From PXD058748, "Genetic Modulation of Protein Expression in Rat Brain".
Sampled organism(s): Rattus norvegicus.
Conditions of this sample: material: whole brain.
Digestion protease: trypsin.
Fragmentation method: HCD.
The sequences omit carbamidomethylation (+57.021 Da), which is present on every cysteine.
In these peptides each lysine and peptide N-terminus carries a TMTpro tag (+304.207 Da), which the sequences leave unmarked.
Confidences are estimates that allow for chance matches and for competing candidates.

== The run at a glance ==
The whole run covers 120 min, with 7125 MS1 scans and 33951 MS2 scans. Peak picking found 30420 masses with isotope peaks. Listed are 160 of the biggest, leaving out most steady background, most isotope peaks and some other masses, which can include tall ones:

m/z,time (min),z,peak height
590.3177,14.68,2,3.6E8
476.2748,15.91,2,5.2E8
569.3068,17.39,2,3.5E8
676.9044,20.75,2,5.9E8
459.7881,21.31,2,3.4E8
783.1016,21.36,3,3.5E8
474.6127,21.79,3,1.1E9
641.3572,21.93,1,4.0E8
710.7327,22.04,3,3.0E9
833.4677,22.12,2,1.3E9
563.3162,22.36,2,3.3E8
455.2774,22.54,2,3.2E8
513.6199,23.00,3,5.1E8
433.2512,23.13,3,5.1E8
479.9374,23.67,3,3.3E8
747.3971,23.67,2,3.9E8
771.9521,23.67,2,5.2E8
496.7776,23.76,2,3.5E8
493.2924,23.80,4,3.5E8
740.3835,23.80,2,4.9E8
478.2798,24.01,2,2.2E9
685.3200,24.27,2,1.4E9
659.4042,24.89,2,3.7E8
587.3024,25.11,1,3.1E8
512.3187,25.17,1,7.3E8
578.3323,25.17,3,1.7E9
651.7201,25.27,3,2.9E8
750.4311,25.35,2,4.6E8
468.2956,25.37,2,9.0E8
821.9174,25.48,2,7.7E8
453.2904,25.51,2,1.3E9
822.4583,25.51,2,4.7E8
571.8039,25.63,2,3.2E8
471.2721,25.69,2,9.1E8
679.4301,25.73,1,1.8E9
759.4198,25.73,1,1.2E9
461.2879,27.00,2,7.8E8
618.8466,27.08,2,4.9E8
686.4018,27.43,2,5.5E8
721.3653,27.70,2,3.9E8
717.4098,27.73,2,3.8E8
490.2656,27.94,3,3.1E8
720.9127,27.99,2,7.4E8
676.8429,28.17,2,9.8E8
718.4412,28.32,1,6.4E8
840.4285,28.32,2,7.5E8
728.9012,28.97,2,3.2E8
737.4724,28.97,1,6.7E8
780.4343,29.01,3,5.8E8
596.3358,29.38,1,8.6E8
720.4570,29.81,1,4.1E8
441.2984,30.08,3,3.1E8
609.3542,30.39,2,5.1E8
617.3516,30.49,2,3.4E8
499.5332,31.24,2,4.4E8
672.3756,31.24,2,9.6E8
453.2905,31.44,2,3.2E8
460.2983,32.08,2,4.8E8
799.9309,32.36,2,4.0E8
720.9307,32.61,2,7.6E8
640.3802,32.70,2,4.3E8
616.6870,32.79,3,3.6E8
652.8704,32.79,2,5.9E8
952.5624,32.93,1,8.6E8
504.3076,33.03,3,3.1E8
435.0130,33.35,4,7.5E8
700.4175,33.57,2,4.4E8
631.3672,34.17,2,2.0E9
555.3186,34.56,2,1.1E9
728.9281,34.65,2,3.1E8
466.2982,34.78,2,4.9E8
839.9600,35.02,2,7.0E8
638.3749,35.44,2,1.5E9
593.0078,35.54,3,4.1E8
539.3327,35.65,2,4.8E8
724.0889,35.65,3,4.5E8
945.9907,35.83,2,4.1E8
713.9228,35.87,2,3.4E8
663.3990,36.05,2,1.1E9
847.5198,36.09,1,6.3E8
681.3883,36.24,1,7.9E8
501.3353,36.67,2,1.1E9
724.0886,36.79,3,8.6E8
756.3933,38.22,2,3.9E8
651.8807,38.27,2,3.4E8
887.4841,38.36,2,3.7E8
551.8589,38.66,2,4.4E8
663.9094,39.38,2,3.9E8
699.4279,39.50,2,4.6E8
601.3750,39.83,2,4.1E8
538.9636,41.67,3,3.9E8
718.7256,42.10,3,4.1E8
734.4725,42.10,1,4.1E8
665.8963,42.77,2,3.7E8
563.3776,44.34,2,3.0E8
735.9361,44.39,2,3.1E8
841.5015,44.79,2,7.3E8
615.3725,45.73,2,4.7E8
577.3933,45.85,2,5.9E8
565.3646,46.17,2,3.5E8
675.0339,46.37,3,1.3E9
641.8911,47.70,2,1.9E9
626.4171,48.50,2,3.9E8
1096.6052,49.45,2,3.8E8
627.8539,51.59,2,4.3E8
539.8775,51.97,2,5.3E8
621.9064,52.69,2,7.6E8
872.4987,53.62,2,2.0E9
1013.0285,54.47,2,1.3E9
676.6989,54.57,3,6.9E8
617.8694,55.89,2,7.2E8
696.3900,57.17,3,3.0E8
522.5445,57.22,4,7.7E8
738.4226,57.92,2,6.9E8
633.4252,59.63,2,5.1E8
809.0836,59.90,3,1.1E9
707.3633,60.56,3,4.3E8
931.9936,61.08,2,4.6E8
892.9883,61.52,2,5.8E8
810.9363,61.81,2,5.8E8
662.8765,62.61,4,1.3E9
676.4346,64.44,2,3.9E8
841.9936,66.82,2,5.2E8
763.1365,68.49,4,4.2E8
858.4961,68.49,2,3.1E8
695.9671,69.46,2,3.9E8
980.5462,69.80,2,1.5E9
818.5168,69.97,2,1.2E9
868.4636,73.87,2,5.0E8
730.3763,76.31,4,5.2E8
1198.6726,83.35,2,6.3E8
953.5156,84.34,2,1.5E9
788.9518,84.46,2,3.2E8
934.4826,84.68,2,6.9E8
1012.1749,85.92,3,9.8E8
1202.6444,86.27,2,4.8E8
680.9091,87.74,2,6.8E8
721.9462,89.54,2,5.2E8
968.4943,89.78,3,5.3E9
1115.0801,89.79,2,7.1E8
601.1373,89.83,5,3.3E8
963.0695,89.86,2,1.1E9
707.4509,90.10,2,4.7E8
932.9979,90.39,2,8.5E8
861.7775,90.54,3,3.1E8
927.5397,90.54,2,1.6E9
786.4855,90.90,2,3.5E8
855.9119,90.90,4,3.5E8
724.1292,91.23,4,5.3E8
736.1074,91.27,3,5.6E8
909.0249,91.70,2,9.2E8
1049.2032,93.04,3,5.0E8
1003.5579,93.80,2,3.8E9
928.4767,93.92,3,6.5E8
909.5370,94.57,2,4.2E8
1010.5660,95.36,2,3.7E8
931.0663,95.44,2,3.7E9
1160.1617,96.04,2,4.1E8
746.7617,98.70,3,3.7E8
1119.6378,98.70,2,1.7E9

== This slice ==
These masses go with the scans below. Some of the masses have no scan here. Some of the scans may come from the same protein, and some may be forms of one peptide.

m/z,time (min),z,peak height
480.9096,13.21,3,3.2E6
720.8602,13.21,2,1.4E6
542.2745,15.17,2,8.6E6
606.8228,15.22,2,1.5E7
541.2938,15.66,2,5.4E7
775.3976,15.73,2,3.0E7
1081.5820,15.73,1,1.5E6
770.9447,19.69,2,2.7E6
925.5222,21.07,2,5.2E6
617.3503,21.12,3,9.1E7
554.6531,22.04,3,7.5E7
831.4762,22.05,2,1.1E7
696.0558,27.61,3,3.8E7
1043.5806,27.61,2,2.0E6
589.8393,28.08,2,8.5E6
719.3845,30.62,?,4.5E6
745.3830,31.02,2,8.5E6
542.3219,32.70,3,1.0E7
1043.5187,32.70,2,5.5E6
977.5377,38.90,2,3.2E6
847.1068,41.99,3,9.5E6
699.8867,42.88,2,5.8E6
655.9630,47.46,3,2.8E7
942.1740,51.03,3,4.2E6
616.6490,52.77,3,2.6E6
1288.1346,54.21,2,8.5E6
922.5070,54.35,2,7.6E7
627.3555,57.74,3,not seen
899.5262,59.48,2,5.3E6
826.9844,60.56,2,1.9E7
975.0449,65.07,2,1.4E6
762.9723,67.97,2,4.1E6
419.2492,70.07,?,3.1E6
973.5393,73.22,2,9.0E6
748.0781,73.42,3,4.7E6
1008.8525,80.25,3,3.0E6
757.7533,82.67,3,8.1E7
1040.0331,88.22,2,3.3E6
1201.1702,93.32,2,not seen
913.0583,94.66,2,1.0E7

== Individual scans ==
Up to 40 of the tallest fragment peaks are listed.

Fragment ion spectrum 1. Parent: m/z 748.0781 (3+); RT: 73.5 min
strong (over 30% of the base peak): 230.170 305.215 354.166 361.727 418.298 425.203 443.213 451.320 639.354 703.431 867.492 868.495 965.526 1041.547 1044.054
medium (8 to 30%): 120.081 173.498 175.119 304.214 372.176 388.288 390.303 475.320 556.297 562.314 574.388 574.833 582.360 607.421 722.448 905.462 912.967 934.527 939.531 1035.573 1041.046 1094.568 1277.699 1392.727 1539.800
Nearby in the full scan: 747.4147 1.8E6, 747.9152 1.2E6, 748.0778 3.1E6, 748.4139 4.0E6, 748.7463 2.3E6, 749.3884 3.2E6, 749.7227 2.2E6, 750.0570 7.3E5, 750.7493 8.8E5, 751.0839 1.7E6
Rank 1: LGVEFDEITPDDRK
Match confidence: 0.99
Competing matches: none
From: Fatty acid-binding protein, adipocyte (Fabp4, P70623)
Peak annotations: 451.320 is y1, 607.421 is y2, 304.214 is y2++, 722.448 is y3, 361.727 is y3++, 934.527 is y5, 1035.573 is y6, 574.833 is y7++, 1277.699 is y8, 639.354 is y8++, 1392.727 is y9, 1539.800 is y10, 912.967 is y13++, 418.298 is b1, 475.320 is b2, 574.388 is b3, 703.431 is b4, 965.526 is b6, 1094.568 is b7, 390.303 is a1, 120.081 is F immonium, 305.215 is cleaved tag

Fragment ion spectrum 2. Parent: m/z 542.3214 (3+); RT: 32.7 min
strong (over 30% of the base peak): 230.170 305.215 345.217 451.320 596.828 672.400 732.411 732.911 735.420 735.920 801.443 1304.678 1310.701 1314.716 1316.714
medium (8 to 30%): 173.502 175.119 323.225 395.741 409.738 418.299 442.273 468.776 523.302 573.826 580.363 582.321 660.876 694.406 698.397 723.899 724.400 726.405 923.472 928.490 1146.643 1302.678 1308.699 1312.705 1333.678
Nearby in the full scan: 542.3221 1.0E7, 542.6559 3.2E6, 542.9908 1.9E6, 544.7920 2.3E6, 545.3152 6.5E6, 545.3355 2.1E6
Rank 1: LRDEINEK
Match confidence: 0.99
Competing matches: none
From: Kinesin heavy chain isoform 5A (Kif5a, Q6QLM7)
Peak annotations: 451.320 is y1, 580.363 is y2, 694.406 is y3, 418.299 is b1, 345.217 is b3++, 409.738 is b4++, 523.302 is b6++, 672.400 is b3-NH3, 801.443 is b4-NH3, 305.215 is cleaved tag

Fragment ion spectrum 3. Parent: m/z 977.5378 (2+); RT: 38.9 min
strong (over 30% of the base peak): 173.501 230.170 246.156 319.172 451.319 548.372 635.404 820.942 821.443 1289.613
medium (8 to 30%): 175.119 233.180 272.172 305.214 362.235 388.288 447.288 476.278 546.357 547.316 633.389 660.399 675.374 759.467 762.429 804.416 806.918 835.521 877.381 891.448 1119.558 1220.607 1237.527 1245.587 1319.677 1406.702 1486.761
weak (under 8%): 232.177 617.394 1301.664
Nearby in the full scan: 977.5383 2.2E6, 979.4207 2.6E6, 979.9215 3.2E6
Rank 1: GNAQESLDTVSPK
Match confidence: 0.99
Competing matches: none
From: Microtubule-associated protein 2 (Map2, P15146)
Peak annotations: 451.319 is y1, 548.372 is y2, 635.404 is y3, 835.521 is y5, 362.235 is b1, 476.278 is b2, 547.316 is b3, 675.374 is b4, 804.416 is b5, 891.448 is b6, 1119.558 is b8, 1220.607 is b9, 1319.677 is b10, 1406.702 is b11, 617.394 is y3-H2O, 1301.664 is b10-H2O, 305.214 is cleaved tag

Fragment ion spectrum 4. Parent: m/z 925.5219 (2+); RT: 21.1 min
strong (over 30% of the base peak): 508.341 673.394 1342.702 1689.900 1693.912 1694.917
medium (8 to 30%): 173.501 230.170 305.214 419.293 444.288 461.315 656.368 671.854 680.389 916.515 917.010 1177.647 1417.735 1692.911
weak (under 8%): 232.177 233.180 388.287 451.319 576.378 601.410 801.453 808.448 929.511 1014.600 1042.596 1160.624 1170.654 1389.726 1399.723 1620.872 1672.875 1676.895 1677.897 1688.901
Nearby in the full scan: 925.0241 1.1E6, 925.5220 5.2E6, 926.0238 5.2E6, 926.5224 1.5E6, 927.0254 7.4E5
Rank 1: RPDQQLQGDGK
Match confidence: 0.99
Competing matches: none
From: SERPINE1 mRNA-binding protein 1 (Serbp1, Q6AXS5)
Peak annotations: 451.319 is y1, 508.341 is y2, 680.389 is y4, 808.448 is y5, 1177.647 is y8, 1389.726 is y10, 461.315 is b1, 673.394 is b3, 801.453 is b4, 929.511 is b5, 1042.596 is b6, 1170.654 is b7, 1342.702 is b9, 671.854 is b9++, 1399.723 is b10, 1160.624 is y8-NH3, 656.368 is b3-NH3, 1014.600 is a6, 916.515 is parent-H2O++, 917.010 is parent-NH3++, 305.214 is cleaved tag

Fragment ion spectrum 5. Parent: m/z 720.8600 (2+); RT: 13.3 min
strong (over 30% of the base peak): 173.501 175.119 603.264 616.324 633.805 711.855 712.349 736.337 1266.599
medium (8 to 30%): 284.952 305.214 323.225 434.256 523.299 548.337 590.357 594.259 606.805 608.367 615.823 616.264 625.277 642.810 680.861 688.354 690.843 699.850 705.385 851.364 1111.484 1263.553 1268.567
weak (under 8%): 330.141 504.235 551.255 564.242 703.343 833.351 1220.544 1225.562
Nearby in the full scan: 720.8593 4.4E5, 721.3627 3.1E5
Rank 1: ERDQGGFGDR
Match confidence: 0.95
Competing matches: none
From: Far upstream element-binding protein 2 (Khsrp, Q99PF5)
Peak annotations: 175.119 is y1, 551.255 is y5, 736.337 is y7, 851.364 is y8, 504.235 is y9++, 434.256 is b1, 590.357 is b2, 705.385 is b3, 1266.599 is b9, 633.805 is b9++, 330.141 is y3-NH3, 833.351 is y8-H2O, 688.354 is b3-NH3, 711.855 is parent-H2O++, 712.349 is parent-NH3++, 305.214 is cleaved tag

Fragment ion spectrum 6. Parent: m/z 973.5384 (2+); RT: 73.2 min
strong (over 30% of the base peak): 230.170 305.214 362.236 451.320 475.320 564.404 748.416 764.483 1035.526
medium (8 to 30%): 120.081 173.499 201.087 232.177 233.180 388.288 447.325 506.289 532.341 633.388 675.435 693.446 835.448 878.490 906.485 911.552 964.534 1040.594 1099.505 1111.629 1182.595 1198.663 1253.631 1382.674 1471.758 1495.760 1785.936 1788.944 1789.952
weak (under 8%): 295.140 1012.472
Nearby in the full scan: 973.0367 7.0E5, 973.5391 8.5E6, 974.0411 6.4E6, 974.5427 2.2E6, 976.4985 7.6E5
Rank 1: GIGTDSAEFAELK
Match confidence: 0.99
Competing matches: none
From: CAP-Gly domain-containing linker protein 1 (Clip1, Q9JK25)
Peak annotations: 451.320 is y1, 564.404 is y2, 693.446 is y3, 764.483 is y4, 911.552 is y5, 1040.594 is y6, 1111.629 is y7, 1198.663 is y8, 1471.758 is y11, 362.236 is b1, 475.320 is b2, 532.341 is b3, 633.388 is b4, 748.416 is b5, 835.448 is b6, 906.485 is b7, 1035.526 is b8, 1182.595 is b9, 1253.631 is b10, 1382.674 is b11, 1495.760 is b12, 675.435 is y3-H2O, 447.325 is a2, 878.490 is a7, 964.534 is parent-H2O++, 201.087 is int. AE, 120.081 is F immonium, 305.214 is cleaved tag

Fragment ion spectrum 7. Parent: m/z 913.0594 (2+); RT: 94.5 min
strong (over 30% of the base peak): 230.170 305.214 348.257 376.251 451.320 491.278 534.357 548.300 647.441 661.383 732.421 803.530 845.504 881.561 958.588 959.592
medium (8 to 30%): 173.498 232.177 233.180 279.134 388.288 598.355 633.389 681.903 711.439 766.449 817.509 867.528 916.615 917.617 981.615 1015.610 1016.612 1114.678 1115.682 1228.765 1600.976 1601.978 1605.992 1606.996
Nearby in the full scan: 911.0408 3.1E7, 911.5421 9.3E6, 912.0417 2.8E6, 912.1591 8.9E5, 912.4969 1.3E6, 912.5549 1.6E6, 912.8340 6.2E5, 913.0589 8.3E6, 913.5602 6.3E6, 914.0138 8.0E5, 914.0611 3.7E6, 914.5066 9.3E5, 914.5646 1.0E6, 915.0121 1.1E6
Rank 1: ADGLAIIGVLM(ox)K
Match confidence: 0.99
Competing matches: none
From: Carbonic anhydrase 1 (Ca1, B0BNN3)
Peak annotations: 451.320 is y1, 598.355 is y2, 711.439 is y3, 867.528 is y5, 376.251 is b1, 491.278 is b2, 548.300 is b3, 661.383 is b4, 732.421 is b5, 845.504 is b6, 958.588 is b7, 1015.610 is b8, 1114.678 is b9, 534.357 is y2-CH4SO, 647.441 is y3-CH4SO, 803.530 is y5-CH4SO, 916.615 is y6-CH4SO, 348.257 is a1, 633.389 is a4, 817.509 is a6, 305.214 is cleaved tag, 959.592 is b7 iso1

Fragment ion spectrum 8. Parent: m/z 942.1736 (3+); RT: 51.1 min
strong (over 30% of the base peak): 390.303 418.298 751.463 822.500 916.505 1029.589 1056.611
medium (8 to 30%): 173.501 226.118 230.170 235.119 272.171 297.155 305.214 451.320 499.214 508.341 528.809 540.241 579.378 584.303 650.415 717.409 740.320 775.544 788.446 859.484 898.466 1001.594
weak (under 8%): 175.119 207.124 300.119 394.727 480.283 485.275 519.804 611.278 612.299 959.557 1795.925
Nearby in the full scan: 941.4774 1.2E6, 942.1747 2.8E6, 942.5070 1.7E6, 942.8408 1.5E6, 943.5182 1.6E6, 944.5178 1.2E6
Rank 1: LPSDAAGIPQAGGEAEPHATAAGK
Match confidence: 0.99
Competing matches: none
From: Zinc finger and BTB domain-containing protein 18 (Zbtb18, Q9JKY3)
Peak annotations: 451.320 is y1, 508.341 is y2, 579.378 is y3, 650.415 is y4, 751.463 is y5, 822.500 is y6, 959.557 is y7, 480.283 is y7++, 1056.611 is y8, 528.809 is y8++, 1795.925 is y16, 898.466 is y16++, 418.298 is b1, 717.409 is b4, 788.446 is b5, 859.484 is b6, 916.505 is b7, 1029.589 is b8, 519.804 is y8-H2O++, 390.303 is a1, 1001.594 is a8, 207.124 is int. PH-CO, 226.118 is int. PQ, 235.119 is int. PH, 297.155 is int. PQA, 300.119 is int. PSD, 499.214 is int. PSDAAG, 540.241 is int. PQAGGE, 305.214 is cleaved tag

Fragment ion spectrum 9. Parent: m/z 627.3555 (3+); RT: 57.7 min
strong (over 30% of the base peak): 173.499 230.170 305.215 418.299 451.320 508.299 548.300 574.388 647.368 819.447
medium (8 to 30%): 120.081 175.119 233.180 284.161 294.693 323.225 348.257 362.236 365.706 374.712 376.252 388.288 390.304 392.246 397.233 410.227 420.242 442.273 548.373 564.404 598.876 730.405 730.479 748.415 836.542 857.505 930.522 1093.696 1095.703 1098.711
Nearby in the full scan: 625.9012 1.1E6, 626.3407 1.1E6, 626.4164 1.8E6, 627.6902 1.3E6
Rank 1: NEVTLSIPVDHPVR
Match confidence: 0.90
Competing matches: none
From: Voltage-gated delayed rectifier potassium channel KCNH5 (Kcnh5, Q9EPI9)
Peak annotations: 175.119 is y1, 508.299 is y4, 819.447 is y7, 410.227 is y7++, 548.300 is b2, 647.368 is b3, 748.415 is b4, 730.405 is b4-H2O, 930.522 is b6-H2O, 305.215 is cleaved tag

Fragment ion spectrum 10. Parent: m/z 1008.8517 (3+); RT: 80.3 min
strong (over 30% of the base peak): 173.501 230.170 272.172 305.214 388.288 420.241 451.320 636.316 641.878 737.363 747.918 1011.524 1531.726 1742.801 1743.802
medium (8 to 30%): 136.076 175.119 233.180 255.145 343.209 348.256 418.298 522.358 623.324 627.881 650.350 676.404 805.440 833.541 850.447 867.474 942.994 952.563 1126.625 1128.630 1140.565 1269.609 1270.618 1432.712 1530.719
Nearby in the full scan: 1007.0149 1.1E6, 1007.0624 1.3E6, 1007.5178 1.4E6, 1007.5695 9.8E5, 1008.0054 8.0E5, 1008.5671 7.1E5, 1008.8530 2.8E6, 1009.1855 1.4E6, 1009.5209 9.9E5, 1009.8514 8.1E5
Rank 1: DSETLKPDNFEESGYTFIAPR
Match confidence: 0.99
Competing matches: none
From: Voltage-dependent calcium channel subunit alpha-2/delta-1 (Cacna2d1, P54290)
Peak annotations: 175.119 is y1, 272.172 is y2, 343.209 is y3, 867.474 is y7, 1011.524 is y9, 1140.565 is y10, 1269.609 is y11, 1530.719 is y13, 1742.801 is y15, 420.241 is b1, 636.316 is b3, 737.363 is b4, 850.447 is b5, 641.878 is b6++, 747.918 is b8++, 942.994 is b11++, 255.145 is y2-NH3, 136.076 is Y immonium, 305.214 is cleaved tag, 1270.618 is y11 iso1, 1531.726 is y13 iso1, 1743.802 is y15 iso1

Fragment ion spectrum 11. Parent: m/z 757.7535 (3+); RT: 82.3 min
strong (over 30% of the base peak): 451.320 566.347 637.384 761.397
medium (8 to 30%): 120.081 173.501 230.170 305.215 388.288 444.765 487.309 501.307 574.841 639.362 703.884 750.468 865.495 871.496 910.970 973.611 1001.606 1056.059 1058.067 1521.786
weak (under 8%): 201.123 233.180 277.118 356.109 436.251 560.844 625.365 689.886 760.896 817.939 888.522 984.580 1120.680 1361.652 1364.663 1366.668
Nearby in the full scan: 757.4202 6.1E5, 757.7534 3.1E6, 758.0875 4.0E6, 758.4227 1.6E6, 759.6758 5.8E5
Rank 1: REIQGLFEEDIADK
Match confidence: 0.99
Competing matches: none
From: Microtubule-associated protein 2 (Map2, P15146)
Peak annotations: 451.320 is y1, 566.347 is y2, 637.384 is y3, 750.468 is y4, 865.495 is y5, 888.522 is b5, 444.765 is b5++, 1001.606 is b6, 501.307 is b6++, 574.841 is b7++, 639.362 is b8++, 703.884 is b9++, 1521.786 is b10, 761.397 is b10++, 817.939 is b11++, 910.970 is b13++, 871.496 is b5-NH3, 436.251 is b5-NH3++, 984.580 is b6-NH3, 973.611 is a6, 277.118 is int. FE, 120.081 is F immonium, 305.215 is cleaved tag

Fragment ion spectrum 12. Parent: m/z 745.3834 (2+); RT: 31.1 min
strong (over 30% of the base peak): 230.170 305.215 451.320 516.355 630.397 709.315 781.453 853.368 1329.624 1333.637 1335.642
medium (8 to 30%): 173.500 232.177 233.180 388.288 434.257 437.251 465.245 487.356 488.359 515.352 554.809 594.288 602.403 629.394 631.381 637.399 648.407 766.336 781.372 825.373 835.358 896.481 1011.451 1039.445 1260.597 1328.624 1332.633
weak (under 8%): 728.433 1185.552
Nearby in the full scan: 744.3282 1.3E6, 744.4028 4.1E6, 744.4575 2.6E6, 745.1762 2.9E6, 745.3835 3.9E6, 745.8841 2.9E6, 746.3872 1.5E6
Rank 1: CEDGSWK
Match confidence: 0.99
Competing matches: none
From: Acyl-coenzyme A thioesterase THEM4 (Them4, Q566R0)
Peak annotations: 451.320 is y1, 637.399 is y2, 781.453 is y4, 896.481 is y5, 465.245 is b1, 594.288 is b2, 709.315 is b3, 766.336 is b4, 853.368 is b5, 1039.445 is b6, 835.358 is b5-H2O, 437.251 is a1, 825.373 is a5, 1011.451 is a6, 305.215 is cleaved tag

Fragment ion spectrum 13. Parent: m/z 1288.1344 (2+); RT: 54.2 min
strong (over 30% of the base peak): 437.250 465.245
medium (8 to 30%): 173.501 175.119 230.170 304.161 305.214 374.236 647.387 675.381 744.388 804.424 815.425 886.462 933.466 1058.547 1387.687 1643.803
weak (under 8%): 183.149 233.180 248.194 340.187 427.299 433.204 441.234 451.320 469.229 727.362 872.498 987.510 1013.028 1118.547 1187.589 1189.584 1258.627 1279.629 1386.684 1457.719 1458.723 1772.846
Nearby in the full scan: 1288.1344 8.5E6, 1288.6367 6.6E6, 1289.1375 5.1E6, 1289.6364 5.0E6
Rank 1: CPLEEGQAGAAEATAAPTLEER
Match confidence: 0.99
Competing matches: none
From: G-protein-signaling modulator 1 (Gpsm1, Q9R080)
Peak annotations: 175.119 is y1, 304.161 is y2, 433.204 is y3, 744.388 is y6, 815.425 is y7, 886.462 is y8, 987.510 is y9, 1058.547 is y10, 1187.589 is y11, 1258.627 is y12, 1386.684 is y14, 1457.719 is y15, 465.245 is b1, 675.381 is b3, 804.424 is b4, 933.466 is b5, 1118.547 is b7, 1189.584 is b8, 727.362 is y6-NH3, 437.250 is a1, 647.387 is a3, 1279.629 is parent-NH3++, 340.187 is int. PLE, 441.234 is int. PTLE, 469.229 is int. PLEE, 305.214 is cleaved tag, 1387.687 is y14 iso1, 1458.723 is y15 iso1

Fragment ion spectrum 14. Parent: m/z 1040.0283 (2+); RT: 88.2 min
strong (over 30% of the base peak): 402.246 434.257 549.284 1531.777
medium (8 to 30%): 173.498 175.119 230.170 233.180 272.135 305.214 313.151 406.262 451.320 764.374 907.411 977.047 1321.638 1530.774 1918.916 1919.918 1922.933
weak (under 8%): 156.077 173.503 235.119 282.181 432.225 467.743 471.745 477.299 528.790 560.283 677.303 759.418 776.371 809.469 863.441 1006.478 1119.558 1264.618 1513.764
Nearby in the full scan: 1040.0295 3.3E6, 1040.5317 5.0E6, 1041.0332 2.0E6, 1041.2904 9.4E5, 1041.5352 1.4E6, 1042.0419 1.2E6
Rank 1: EDPLGGSLVMVCDINR
Match confidence: 0.99
Competing matches: none
From: 2-methoxy-6-polyprenyl-1,4-benzoquinol methylase, mitochondrial (Coq5, Q4G064)
Peak annotations: 175.119 is y1, 402.246 is y3, 677.303 is y5, 776.371 is y6, 907.411 is y7, 1006.478 is y8, 1119.558 is y9, 560.283 is y9++, 1530.774 is y14, 434.257 is b1, 549.284 is b2, 759.418 is b4, 272.135 is y2-NH3, 406.262 is a1, 305.214 is cleaved tag

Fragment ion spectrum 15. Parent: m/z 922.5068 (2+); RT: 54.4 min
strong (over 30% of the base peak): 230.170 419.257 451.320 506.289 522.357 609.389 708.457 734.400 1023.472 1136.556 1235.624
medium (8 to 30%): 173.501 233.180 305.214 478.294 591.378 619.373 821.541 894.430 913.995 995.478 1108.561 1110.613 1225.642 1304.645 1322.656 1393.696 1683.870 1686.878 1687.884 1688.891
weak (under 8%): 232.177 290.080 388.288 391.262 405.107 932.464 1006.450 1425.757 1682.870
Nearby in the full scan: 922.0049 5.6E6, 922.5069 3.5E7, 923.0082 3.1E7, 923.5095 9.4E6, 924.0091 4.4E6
Rank 1: NSLDCEIVSAK
Match confidence: 0.99
Competing matches: none
From: Adenylyl cyclase-associated protein 1 (Cap1, Q08163)
Peak annotations: 451.320 is y1, 522.357 is y2, 609.389 is y3, 708.457 is y4, 821.541 is y5, 1110.613 is y7, 1225.642 is y8, 1425.757 is y10, 419.257 is b1, 506.289 is b2, 619.373 is b3, 734.400 is b4, 894.430 is b5, 1023.472 is b6, 1136.556 is b7, 1235.624 is b8, 1322.656 is b9, 1393.696 is b10, 1006.450 is b6-NH3, 1304.645 is b9-H2O, 391.262 is a1, 478.294 is a2, 591.378 is a3, 995.478 is a6, 1108.561 is a7, 913.995 is parent-NH3++, 290.080 is int. CE, 405.107 is int. DCE, 305.214 is cleaved tag

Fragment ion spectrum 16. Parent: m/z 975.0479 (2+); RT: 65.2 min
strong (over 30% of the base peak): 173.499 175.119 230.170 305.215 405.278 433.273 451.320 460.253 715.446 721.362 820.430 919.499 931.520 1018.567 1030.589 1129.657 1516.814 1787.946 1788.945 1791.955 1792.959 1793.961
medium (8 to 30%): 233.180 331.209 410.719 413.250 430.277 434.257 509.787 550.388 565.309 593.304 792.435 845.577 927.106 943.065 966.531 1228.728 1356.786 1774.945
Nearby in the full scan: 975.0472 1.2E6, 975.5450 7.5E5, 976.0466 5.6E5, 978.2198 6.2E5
Rank 1: QCQVVVSEATIVGVR
Match confidence: 0.99
Competing matches: none
From: Breakpoint cluster region protein (Bcr, F1LXF1)
Peak annotations: 175.119 is y1, 331.209 is y3, 430.277 is y4, 715.446 is y7, 931.520 is y9, 1030.589 is y10, 1129.657 is y11, 1228.728 is y12, 1356.786 is y13, 1516.814 is y14, 433.273 is b1, 593.304 is b2, 721.362 is b3, 820.430 is b4, 919.499 is b5, 1018.567 is b6, 413.250 is y4-NH3, 405.278 is a1, 565.309 is a2, 792.435 is a4, 966.531 is parent-NH3++, 305.215 is cleaved tag

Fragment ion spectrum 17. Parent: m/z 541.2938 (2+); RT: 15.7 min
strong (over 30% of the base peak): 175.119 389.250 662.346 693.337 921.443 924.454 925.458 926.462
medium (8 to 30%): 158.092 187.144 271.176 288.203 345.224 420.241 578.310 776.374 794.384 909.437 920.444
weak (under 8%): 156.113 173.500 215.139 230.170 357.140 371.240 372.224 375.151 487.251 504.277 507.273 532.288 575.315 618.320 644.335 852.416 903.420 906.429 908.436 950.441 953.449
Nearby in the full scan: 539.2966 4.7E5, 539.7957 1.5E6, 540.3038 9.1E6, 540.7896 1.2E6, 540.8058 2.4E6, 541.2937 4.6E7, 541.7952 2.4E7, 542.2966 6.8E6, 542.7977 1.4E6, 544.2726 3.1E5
Rank 1: DSADTLR
Match confidence: 0.99
Competing matches: none
From: Neurexin-3 (Nrxn3, Q07310) (or a close relative)
Peak annotations: 175.119 is y1, 288.203 is y2, 389.250 is y3, 504.277 is y4, 575.315 is y5, 662.346 is y6, 420.241 is b1, 507.273 is b2, 578.310 is b3, 693.337 is b4, 794.384 is b5, 158.092 is y1-NH3, 271.176 is y2-NH3, 371.240 is y3-H2O, 372.224 is y3-NH3, 487.251 is y4-NH3, 644.335 is y6-H2O, 776.374 is b5-H2O, 532.288 is parent-H2O++, 187.144 is int. TL-CO, 215.139 is int. TL, 375.151 is int. SADT

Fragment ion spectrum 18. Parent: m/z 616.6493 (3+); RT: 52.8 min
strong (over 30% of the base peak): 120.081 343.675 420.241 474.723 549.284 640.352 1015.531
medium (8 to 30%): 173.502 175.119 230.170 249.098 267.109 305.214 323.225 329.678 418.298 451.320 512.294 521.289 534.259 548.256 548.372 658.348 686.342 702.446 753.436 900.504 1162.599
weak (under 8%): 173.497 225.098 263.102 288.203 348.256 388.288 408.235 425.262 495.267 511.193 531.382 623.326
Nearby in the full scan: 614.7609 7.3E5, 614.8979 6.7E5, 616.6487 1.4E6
Rank 1: DEHFDFIQSHIR
Match confidence: 0.99
Competing matches: none
From: Cytoplasmic dynein 1 light intermediate chain 1 (Dync1li1, Q9QXU8)
Peak annotations: 175.119 is y1, 288.203 is y2, 425.262 is y3, 512.294 is y4, 640.352 is y5, 753.436 is y6, 900.504 is y7, 1015.531 is y8, 1162.599 is y9, 420.241 is b1, 549.284 is b2, 686.342 is b3, 343.675 is b3++, 474.723 is b5++, 548.256 is b6++, 408.235 is y3-NH3, 495.267 is y4-NH3, 623.326 is y5-NH3, 521.289 is a2, 658.348 is a3, 225.098 is int. SH, 249.098 is int. EH-H2O, 263.102 is int. FD, 267.109 is int. EH, 120.081 is F immonium, 305.214 is cleaved tag

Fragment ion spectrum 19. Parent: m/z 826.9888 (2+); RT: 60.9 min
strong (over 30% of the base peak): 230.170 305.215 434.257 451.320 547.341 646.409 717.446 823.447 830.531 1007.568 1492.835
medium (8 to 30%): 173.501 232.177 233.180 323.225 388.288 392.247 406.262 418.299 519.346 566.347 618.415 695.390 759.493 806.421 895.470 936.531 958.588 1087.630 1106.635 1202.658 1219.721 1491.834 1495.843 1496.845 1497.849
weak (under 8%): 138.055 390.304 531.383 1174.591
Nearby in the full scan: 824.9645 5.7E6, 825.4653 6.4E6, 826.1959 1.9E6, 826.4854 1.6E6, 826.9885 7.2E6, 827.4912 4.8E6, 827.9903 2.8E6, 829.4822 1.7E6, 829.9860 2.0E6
Rank 1: ELVALQEDK
Match confidence: 0.99
Competing matches: none
From: Sarcolemmal membrane-associated protein (Slmap, P0C219)
Peak annotations: 451.320 is y1, 566.347 is y2, 695.390 is y3, 823.447 is y4, 936.531 is y5, 1007.568 is y6, 1106.635 is y7, 1219.721 is y8, 434.257 is b1, 547.341 is b2, 646.409 is b3, 717.446 is b4, 830.531 is b5, 958.588 is b6, 1087.630 is b7, 1202.658 is b8, 806.421 is y4-NH3, 406.262 is a1, 519.346 is a2, 618.415 is a3, 305.215 is cleaved tag

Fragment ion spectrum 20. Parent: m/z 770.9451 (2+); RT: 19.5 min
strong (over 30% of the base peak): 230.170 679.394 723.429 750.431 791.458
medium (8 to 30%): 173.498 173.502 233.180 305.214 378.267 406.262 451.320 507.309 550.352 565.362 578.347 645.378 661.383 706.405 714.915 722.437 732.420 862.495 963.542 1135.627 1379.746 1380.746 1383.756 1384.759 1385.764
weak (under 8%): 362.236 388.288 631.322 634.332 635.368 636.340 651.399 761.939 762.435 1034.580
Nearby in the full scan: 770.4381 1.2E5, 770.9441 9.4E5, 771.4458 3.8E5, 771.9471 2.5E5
Rank 1: TTATAPENK
Match confidence: 0.99
Competing matches: none
From: KIAA1549 homolog (Kiaa1549, D3Z9D0)
Peak annotations: 451.320 is y1, 565.362 is y2, 791.458 is y4, 862.495 is y5, 963.542 is y6, 1034.580 is y7, 1135.627 is y8, 406.262 is b1, 507.309 is b2, 578.347 is b3, 679.394 is b4, 750.431 is b5, 661.383 is b4-H2O, 732.420 is b5-H2O, 378.267 is a1, 550.352 is a3, 651.399 is a4, 722.437 is a5, 761.939 is parent-H2O++, 762.435 is parent-NH3++, 305.214 is cleaved tag

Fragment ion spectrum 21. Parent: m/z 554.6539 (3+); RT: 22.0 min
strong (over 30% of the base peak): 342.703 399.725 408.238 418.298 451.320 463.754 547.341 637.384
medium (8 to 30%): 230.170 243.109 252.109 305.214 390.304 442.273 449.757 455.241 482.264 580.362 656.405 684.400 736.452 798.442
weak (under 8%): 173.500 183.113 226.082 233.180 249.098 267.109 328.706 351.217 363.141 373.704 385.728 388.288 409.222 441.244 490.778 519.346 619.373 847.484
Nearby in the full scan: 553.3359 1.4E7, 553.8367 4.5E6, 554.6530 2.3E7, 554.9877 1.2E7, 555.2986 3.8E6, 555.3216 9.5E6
Rank 1: IEHNQVGEK
Match confidence: 0.99
Competing matches: none
From: Thymopoietin, isoform CRA_d (Tmpo, A6IFV6)
Peak annotations: 451.320 is y1, 580.362 is y2, 637.384 is y3, 736.452 is y4, 418.298 is b1, 547.341 is b2, 684.400 is b3, 342.703 is b3++, 798.442 is b4, 399.725 is b4++, 463.754 is b5++, 619.373 is y3-H2O, 847.484 is y5-NH3, 455.241 is b5-NH3++, 390.304 is a1, 519.346 is a2, 656.405 is a3, 243.109 is int. NQ, 249.098 is int. EH-H2O, 252.109 is int. HN, 267.109 is int. EH, 305.214 is cleaved tag

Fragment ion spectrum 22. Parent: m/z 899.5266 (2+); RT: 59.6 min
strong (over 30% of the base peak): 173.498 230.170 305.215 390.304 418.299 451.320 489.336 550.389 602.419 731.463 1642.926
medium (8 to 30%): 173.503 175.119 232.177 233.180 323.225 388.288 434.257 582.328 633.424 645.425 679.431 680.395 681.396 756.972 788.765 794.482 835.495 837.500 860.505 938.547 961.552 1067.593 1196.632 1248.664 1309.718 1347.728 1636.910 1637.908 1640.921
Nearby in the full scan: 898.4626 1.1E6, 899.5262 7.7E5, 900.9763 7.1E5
Rank 1: LALEETGTEVK
Match confidence: 0.99
Competing matches: none
From: Neurochondrin (Ncdn, O35095)
Peak annotations: 451.320 is y1, 550.389 is y2, 679.431 is y3, 837.500 is y5, 938.547 is y6, 1067.593 is y7, 1196.632 is y8, 1309.718 is y9, 418.299 is b1, 489.336 is b2, 602.419 is b3, 731.463 is b4, 860.505 is b5, 961.552 is b6, 1248.664 is b9, 1347.728 is b10, 390.304 is a1, 305.215 is cleaved tag

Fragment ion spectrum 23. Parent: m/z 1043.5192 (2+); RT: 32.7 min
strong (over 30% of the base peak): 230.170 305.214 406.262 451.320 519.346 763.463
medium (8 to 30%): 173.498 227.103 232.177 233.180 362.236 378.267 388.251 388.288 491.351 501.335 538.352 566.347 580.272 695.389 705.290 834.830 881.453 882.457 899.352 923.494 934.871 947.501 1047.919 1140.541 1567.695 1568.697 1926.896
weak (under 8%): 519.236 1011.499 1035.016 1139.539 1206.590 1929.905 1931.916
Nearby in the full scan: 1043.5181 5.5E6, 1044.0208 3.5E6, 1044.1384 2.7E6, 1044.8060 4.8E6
Rank 1: TLPSEDEEGEEDK
Match confidence: 0.99
Competing matches: none
From: Spectrin repeat containing nuclear envelope protein 1 (Syne1, A0ABK0LEP2)
Peak annotations: 451.320 is y1, 566.347 is y2, 695.389 is y3, 881.453 is y5, 1139.539 is y7, 1567.695 is y11, 406.262 is b1, 519.346 is b2, 947.501 is b6, 501.335 is b2-H2O, 378.267 is a1, 491.351 is a2, 1035.016 is parent-NH3++, 305.214 is cleaved tag, 882.457 is y5 iso1, 1140.541 is y7 iso1

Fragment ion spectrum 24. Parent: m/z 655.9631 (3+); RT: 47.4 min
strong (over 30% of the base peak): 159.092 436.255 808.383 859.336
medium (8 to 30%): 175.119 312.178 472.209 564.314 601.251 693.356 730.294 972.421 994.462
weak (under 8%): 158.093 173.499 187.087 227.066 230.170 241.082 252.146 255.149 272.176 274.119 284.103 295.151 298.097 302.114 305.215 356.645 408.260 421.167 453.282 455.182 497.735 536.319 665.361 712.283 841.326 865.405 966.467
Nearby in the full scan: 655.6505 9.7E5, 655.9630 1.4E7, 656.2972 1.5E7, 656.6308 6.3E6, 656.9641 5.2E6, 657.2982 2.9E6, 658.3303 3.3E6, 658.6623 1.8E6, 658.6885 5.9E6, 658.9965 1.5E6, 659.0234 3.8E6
Rank 1: MQEDWIEEECHR
Match confidence: 0.99
Competing matches: none
From: Syntaphilin (Snph, B5DF41)
Peak annotations: 175.119 is y1, 312.178 is y2, 472.209 is y3, 601.251 is y4, 730.294 is y5, 859.336 is y6, 972.421 is y7, 436.255 is b1, 564.314 is b2, 693.356 is b3, 808.383 is b4, 994.462 is b5, 158.093 is y1-NH3, 295.151 is y2-NH3, 455.182 is y3-NH3, 712.283 is y5-H2O, 356.645 is y5-H2O++, 841.326 is y6-H2O, 421.167 is y6-H2O++, 408.260 is a1, 536.319 is a2, 665.361 is a3, 966.467 is a5, 274.119 is int. DW-CO, 298.097 is int. CH, 302.114 is int. DW, 159.092 is W immonium, 305.215 is cleaved tag

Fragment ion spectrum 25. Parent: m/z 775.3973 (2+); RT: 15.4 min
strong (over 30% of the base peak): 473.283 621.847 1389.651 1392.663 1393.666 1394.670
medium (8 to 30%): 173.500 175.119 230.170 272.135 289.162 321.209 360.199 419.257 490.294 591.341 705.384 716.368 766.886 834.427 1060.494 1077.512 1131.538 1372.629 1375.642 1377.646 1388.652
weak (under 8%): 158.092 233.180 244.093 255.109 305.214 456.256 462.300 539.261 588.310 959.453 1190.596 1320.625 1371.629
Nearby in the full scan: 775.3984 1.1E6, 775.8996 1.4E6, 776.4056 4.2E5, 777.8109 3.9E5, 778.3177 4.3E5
Rank 1: NATNEQDLANR
Match confidence: 0.99
Competing matches: none
From: Catenin alpha-2 (Ctnna2, A0ABK0LFY4)
Peak annotations: 175.119 is y1, 289.162 is y2, 360.199 is y3, 473.283 is y4, 588.310 is y5, 716.368 is y6, 959.453 is y8, 1060.494 is y9, 1131.538 is y10, 419.257 is b1, 490.294 is b2, 591.341 is b3, 705.384 is b4, 834.427 is b5, 1077.512 is b7, 1190.596 is b8, 158.092 is y1-NH3, 272.135 is y2-NH3, 456.256 is y4-NH3, 462.300 is a2, 766.886 is parent-NH3++, 244.093 is int. NE, 305.214 is cleaved tag

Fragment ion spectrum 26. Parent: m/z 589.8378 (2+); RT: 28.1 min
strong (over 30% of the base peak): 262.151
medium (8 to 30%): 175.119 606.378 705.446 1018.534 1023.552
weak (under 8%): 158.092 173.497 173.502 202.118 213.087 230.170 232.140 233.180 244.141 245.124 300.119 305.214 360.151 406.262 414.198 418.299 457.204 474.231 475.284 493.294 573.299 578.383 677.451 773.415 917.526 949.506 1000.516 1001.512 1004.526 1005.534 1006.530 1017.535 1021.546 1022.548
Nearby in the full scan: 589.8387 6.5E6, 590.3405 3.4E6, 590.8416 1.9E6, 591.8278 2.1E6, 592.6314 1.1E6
Rank 1: TSLVPDSR
Match confidence: 0.99
Competing matches: none
From: ArfGAP with FG repeats 2 (Agfg2, A0A8I5ZV55)
Peak annotations: 175.119 is y1, 262.151 is y2, 474.231 is y4, 573.299 is y5, 773.415 is y7, 406.262 is b1, 493.294 is b2, 606.378 is b3, 705.446 is b4, 917.526 is b6, 158.092 is y1-NH3, 244.141 is y2-H2O, 245.124 is y2-NH3, 360.151 is y3-NH3, 457.204 is y4-NH3, 475.284 is b2-H2O, 578.383 is a3, 677.451 is a4, 213.087 is int. PD, 300.119 is int. PDS, 305.214 is cleaved tag

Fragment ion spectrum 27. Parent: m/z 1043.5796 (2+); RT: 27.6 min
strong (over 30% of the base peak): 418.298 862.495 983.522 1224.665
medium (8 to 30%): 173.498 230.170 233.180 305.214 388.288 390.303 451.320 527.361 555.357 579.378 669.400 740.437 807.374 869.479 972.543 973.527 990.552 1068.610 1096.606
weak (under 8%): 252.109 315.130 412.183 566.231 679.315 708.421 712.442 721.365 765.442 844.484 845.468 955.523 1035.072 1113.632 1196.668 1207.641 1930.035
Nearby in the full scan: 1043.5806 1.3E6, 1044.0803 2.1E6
Rank 1: IHNAENIQPGEQK
Match confidence: 0.99
Competing matches: none
From: Eukaryotic translation initiation factor 4 gamma 1 (Eif4g1, D3ZU13)
Peak annotations: 451.320 is y1, 579.378 is y2, 708.421 is y3, 765.442 is y4, 862.495 is y5, 990.552 is y6, 418.298 is b1, 555.357 is b2, 669.400 is b3, 740.437 is b4, 869.479 is b5, 983.522 is b6, 1096.606 is b7, 1224.665 is b8, 844.484 is y5-H2O, 845.468 is y5-NH3, 972.543 is y6-H2O, 973.527 is y6-NH3, 1207.641 is b8-NH3, 390.303 is a1, 527.361 is a2, 712.442 is a4, 955.523 is a6, 1068.610 is a7, 1196.668 is a8, 1035.072 is parent-NH3++, 252.109 is int. HN, 315.130 is int. NAE, 412.183 is int. QPGE, 305.214 is cleaved tag

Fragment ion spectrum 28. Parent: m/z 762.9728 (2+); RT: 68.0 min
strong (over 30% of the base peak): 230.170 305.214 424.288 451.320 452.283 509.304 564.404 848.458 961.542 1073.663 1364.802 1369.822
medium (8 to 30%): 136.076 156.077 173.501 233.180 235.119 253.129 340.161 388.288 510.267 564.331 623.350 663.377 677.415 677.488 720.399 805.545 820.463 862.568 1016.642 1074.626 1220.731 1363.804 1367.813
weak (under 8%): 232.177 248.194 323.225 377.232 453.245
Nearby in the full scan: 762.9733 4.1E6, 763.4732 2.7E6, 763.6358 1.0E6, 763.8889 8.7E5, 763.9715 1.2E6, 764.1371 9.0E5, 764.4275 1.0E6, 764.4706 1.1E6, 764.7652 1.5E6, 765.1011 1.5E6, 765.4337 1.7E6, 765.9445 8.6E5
Rank 1: FGPGGQLLK
Match confidence: 0.99
Competing matches: none
From: Protein transport protein sec16 (Sec16a, A0A8I5ZPJ7)
Peak annotations: 451.320 is y1, 564.404 is y2, 677.488 is y3, 805.545 is y4, 862.568 is y5, 1016.642 is y7, 1073.663 is y8, 452.283 is b1, 509.304 is b2, 663.377 is b4, 720.399 is b5, 848.458 is b6, 961.542 is b7, 1074.626 is b8, 424.288 is a1, 820.463 is a6, 340.161 is int. PGGQ, 453.245 is int. PGGQL, 305.214 is cleaved tag

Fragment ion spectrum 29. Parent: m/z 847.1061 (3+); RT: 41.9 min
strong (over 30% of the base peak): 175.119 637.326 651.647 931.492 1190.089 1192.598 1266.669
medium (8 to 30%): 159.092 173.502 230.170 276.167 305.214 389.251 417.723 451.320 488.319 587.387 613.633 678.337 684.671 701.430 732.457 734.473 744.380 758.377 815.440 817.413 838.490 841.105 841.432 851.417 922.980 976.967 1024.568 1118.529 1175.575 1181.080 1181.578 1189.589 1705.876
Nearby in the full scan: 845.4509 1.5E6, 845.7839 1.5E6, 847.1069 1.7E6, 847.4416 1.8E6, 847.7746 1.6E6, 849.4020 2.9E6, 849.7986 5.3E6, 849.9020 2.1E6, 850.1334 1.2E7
Rank 1: GNSDRPLNDNQWHNVVITR
Match confidence: 0.99
Competing matches: none
From: Neurexin-3 (Nrxn3, Q07310)
Peak annotations: 175.119 is y1, 276.167 is y2, 389.251 is y3, 488.319 is y4, 587.387 is y5, 701.430 is y6, 838.490 is y7, 1024.568 is y8, 1266.669 is y10, 1705.876 is y14, 678.337 is b4, 417.723 is b5++, 931.492 is b6, 637.326 is b9++, 758.377 is b11++, 851.417 is b12++, 976.967 is b14++, 922.980 is y15-NH3++, 817.413 is b5-NH3, 841.105 is parent-H2O+++, 841.432 is parent-NH3+++, 159.092 is W immonium, 305.214 is cleaved tag

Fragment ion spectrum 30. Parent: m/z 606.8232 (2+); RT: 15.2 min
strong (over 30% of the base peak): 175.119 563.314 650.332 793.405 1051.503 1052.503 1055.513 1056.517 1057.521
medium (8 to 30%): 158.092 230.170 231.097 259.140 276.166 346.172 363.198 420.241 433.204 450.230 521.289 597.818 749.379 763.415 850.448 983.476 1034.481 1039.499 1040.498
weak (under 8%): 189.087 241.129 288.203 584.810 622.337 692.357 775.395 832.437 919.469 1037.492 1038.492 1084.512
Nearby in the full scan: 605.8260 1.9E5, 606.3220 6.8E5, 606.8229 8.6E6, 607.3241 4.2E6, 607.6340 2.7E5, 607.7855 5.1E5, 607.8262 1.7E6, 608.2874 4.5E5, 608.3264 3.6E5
Rank 1: DTEISSTR
Match confidence: 0.99
Competing matches: none
From: Sarcolemmal membrane-associated protein (Slmap, P0C219)
Peak annotations: 175.119 is y1, 276.166 is y2, 363.198 is y3, 450.230 is y4, 563.314 is y5, 692.357 is y6, 793.405 is y7, 420.241 is b1, 521.289 is b2, 650.332 is b3, 763.415 is b4, 850.448 is b5, 158.092 is y1-NH3, 259.140 is y2-NH3, 346.172 is y3-NH3, 433.204 is y4-NH3, 775.395 is y7-H2O, 832.437 is b5-H2O, 919.469 is b6-H2O, 622.337 is a3, 597.818 is parent-H2O++, 189.087 is int. ST, 231.097 is int. TE

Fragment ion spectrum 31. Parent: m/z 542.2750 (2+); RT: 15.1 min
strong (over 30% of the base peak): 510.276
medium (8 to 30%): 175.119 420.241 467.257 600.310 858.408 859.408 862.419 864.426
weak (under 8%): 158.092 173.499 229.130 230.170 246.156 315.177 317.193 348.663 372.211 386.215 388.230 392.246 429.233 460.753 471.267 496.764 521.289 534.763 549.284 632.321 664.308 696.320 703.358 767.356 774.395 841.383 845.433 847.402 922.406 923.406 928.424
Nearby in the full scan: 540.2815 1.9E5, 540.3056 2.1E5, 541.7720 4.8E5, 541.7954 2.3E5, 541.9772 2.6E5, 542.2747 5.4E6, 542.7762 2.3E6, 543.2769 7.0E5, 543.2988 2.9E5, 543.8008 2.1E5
Rank 1: DEM(ox)AAAR
Match confidence: 0.99
Competing matches: none
From: Catenin alpha-2 (Ctnna2, A0ABK0LFY4)
Peak annotations: 175.119 is y1, 246.156 is y2, 317.193 is y3, 388.230 is y4, 664.308 is y6, 420.241 is b1, 549.284 is b2, 696.320 is b3, 767.356 is b4, 158.092 is y1-NH3, 229.130 is y2-NH3, 471.267 is y5-CH4SO, 600.310 is y6-CH4SO, 632.321 is b3-CH4SO, 703.358 is b4-CH4SO, 774.395 is b5-CH4SO, 845.433 is b6-CH4SO, 392.246 is a1, 521.289 is a2, 510.276 is parent-CH4SO++

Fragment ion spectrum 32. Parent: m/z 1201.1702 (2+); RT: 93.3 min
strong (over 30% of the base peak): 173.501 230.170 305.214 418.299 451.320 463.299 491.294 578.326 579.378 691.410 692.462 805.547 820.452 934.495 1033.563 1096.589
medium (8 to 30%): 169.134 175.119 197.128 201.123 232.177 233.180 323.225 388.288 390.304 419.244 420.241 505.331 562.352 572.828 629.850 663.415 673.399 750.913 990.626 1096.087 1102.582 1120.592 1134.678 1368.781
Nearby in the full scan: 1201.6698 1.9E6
Rank 1: WSIENVSFGSGGALLQK
Match confidence: 0.99
Competing matches: none
From: Nicotinamide phosphoribosyltransferase (Nampt, Q80Z29)
Peak annotations: 451.320 is y1, 579.378 is y2, 692.462 is y3, 805.547 is y4, 990.626 is y7, 1134.678 is y9, 1368.781 is y11, 491.294 is b1, 578.326 is b2, 691.410 is b3, 820.452 is b4, 934.495 is b5, 1033.563 is b6, 1120.592 is b7, 562.352 is y2-NH3, 673.399 is b3-H2O, 1102.582 is b7-H2O, 463.299 is a1, 663.415 is a3, 201.123 is int. SI, 305.214 is cleaved tag

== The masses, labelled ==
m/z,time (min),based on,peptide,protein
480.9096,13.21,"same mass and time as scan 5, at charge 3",ERDQGGFGDR,Khsrp
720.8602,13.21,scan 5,ERDQGGFGDR,Khsrp
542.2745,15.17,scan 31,DEM(ox)AAAR,Ctnna2
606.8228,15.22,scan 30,DTEISSTR,Slmap
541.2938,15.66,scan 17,DSADTLR,Nrxn3 (or a close relative)
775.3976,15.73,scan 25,NATNEQDLANR,Ctnna2
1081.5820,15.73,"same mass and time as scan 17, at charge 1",DSADTLR,Nrxn3 (or a close relative)
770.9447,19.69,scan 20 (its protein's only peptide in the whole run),TTATAPENK,KIAA1549 homolog (D3Z9D0) (rests on one peptide)
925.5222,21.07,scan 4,RPDQQLQGDGK,Serbp1
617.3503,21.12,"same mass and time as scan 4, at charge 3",RPDQQLQGDGK,Serbp1
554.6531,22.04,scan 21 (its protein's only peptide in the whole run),IEHNQVGEK,Tmpo (rests on one peptide)
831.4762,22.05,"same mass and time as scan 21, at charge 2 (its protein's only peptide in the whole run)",IEHNQVGEK,Tmpo (rests on one peptide)
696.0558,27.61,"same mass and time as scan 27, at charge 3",IHNAENIQPGEQK,Eif4g1
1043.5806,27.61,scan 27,IHNAENIQPGEQK,Eif4g1
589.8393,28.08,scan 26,TSLVPDSR,Agfg2
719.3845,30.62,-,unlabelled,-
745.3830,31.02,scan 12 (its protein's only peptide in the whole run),CEDGSWK,Them4 (rests on one peptide)
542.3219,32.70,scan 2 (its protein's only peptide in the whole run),LRDEINEK,Kif5a (rests on one peptide)
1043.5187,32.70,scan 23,TLPSEDEEGEEDK,Syne1
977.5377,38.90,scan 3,GNAQESLDTVSPK,Map2
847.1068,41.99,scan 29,GNSDRPLNDNQWHNVVITR,Nrxn3
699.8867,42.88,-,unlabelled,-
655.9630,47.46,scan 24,MQEDWIEEECHR,Snph
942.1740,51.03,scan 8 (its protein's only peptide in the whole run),LPSDAAGIPQAGGEAEPHATAAGK,Zbtb18 (rests on one peptide)
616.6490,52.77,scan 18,DEHFDFIQSHIR,Dync1li1
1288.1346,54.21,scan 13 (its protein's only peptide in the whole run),CPLEEGQAGAAEATAAPTLEER,Gpsm1 (rests on one peptide)
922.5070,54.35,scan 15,NSLDCEIVSAK,Cap1
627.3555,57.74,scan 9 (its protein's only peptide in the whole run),NEVTLSIPVDHPVR,Kcnh5 (rests on one peptide)
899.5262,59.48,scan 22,LALEETGTEVK,Ncdn
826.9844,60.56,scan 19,ELVALQEDK,Slmap
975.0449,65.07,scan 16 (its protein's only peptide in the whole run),QCQVVVSEATIVGVR,Bcr (rests on one peptide)
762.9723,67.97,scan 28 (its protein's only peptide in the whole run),FGPGGQLLK,Sec16a (rests on one peptide)
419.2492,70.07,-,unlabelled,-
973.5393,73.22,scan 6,GIGTDSAEFAELK,Clip1
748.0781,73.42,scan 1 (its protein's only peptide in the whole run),LGVEFDEITPDDRK,Fabp4 (rests on one peptide)
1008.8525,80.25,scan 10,DSETLKPDNFEESGYTFIAPR,Cacna2d1
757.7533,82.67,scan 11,REIQGLFEEDIADK,Map2
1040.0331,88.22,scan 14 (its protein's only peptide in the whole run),EDPLGGSLVMVCDINR,Coq5 (rests on one peptide)
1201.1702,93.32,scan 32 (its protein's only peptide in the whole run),WSIENVSFGSGGALLQK,Nampt (rests on one peptide)
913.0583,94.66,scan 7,ADGLAIIGVLM(ox)K,Ca1

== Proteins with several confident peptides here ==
- Scans 3 and 11: 2 peptides of Microtubule-associated protein 2 (Map2, P15146). These scans cover residues 531-544 and 600-612 of its 1861 residues.
- Scans 17 and 29: 2 peptides of Neurexin-3 (Nrxn3, Q07310). These scans cover residues 733-739 and 947-965 of its 1578 residues. 1 of the peptides could also come from a close relative.
- Scans 19 and 30: 2 peptides of Sarcolemmal membrane-associated protein (Slmap, P0C219). These scans cover residues 241-249 and 595-602 of its 858 residues.
- Scans 25 and 31: 2 peptides of Catenin alpha-2 (Ctnna2, A0ABK0LFY4). These scans cover residues 178-188 and 217-223 of its 966 residues.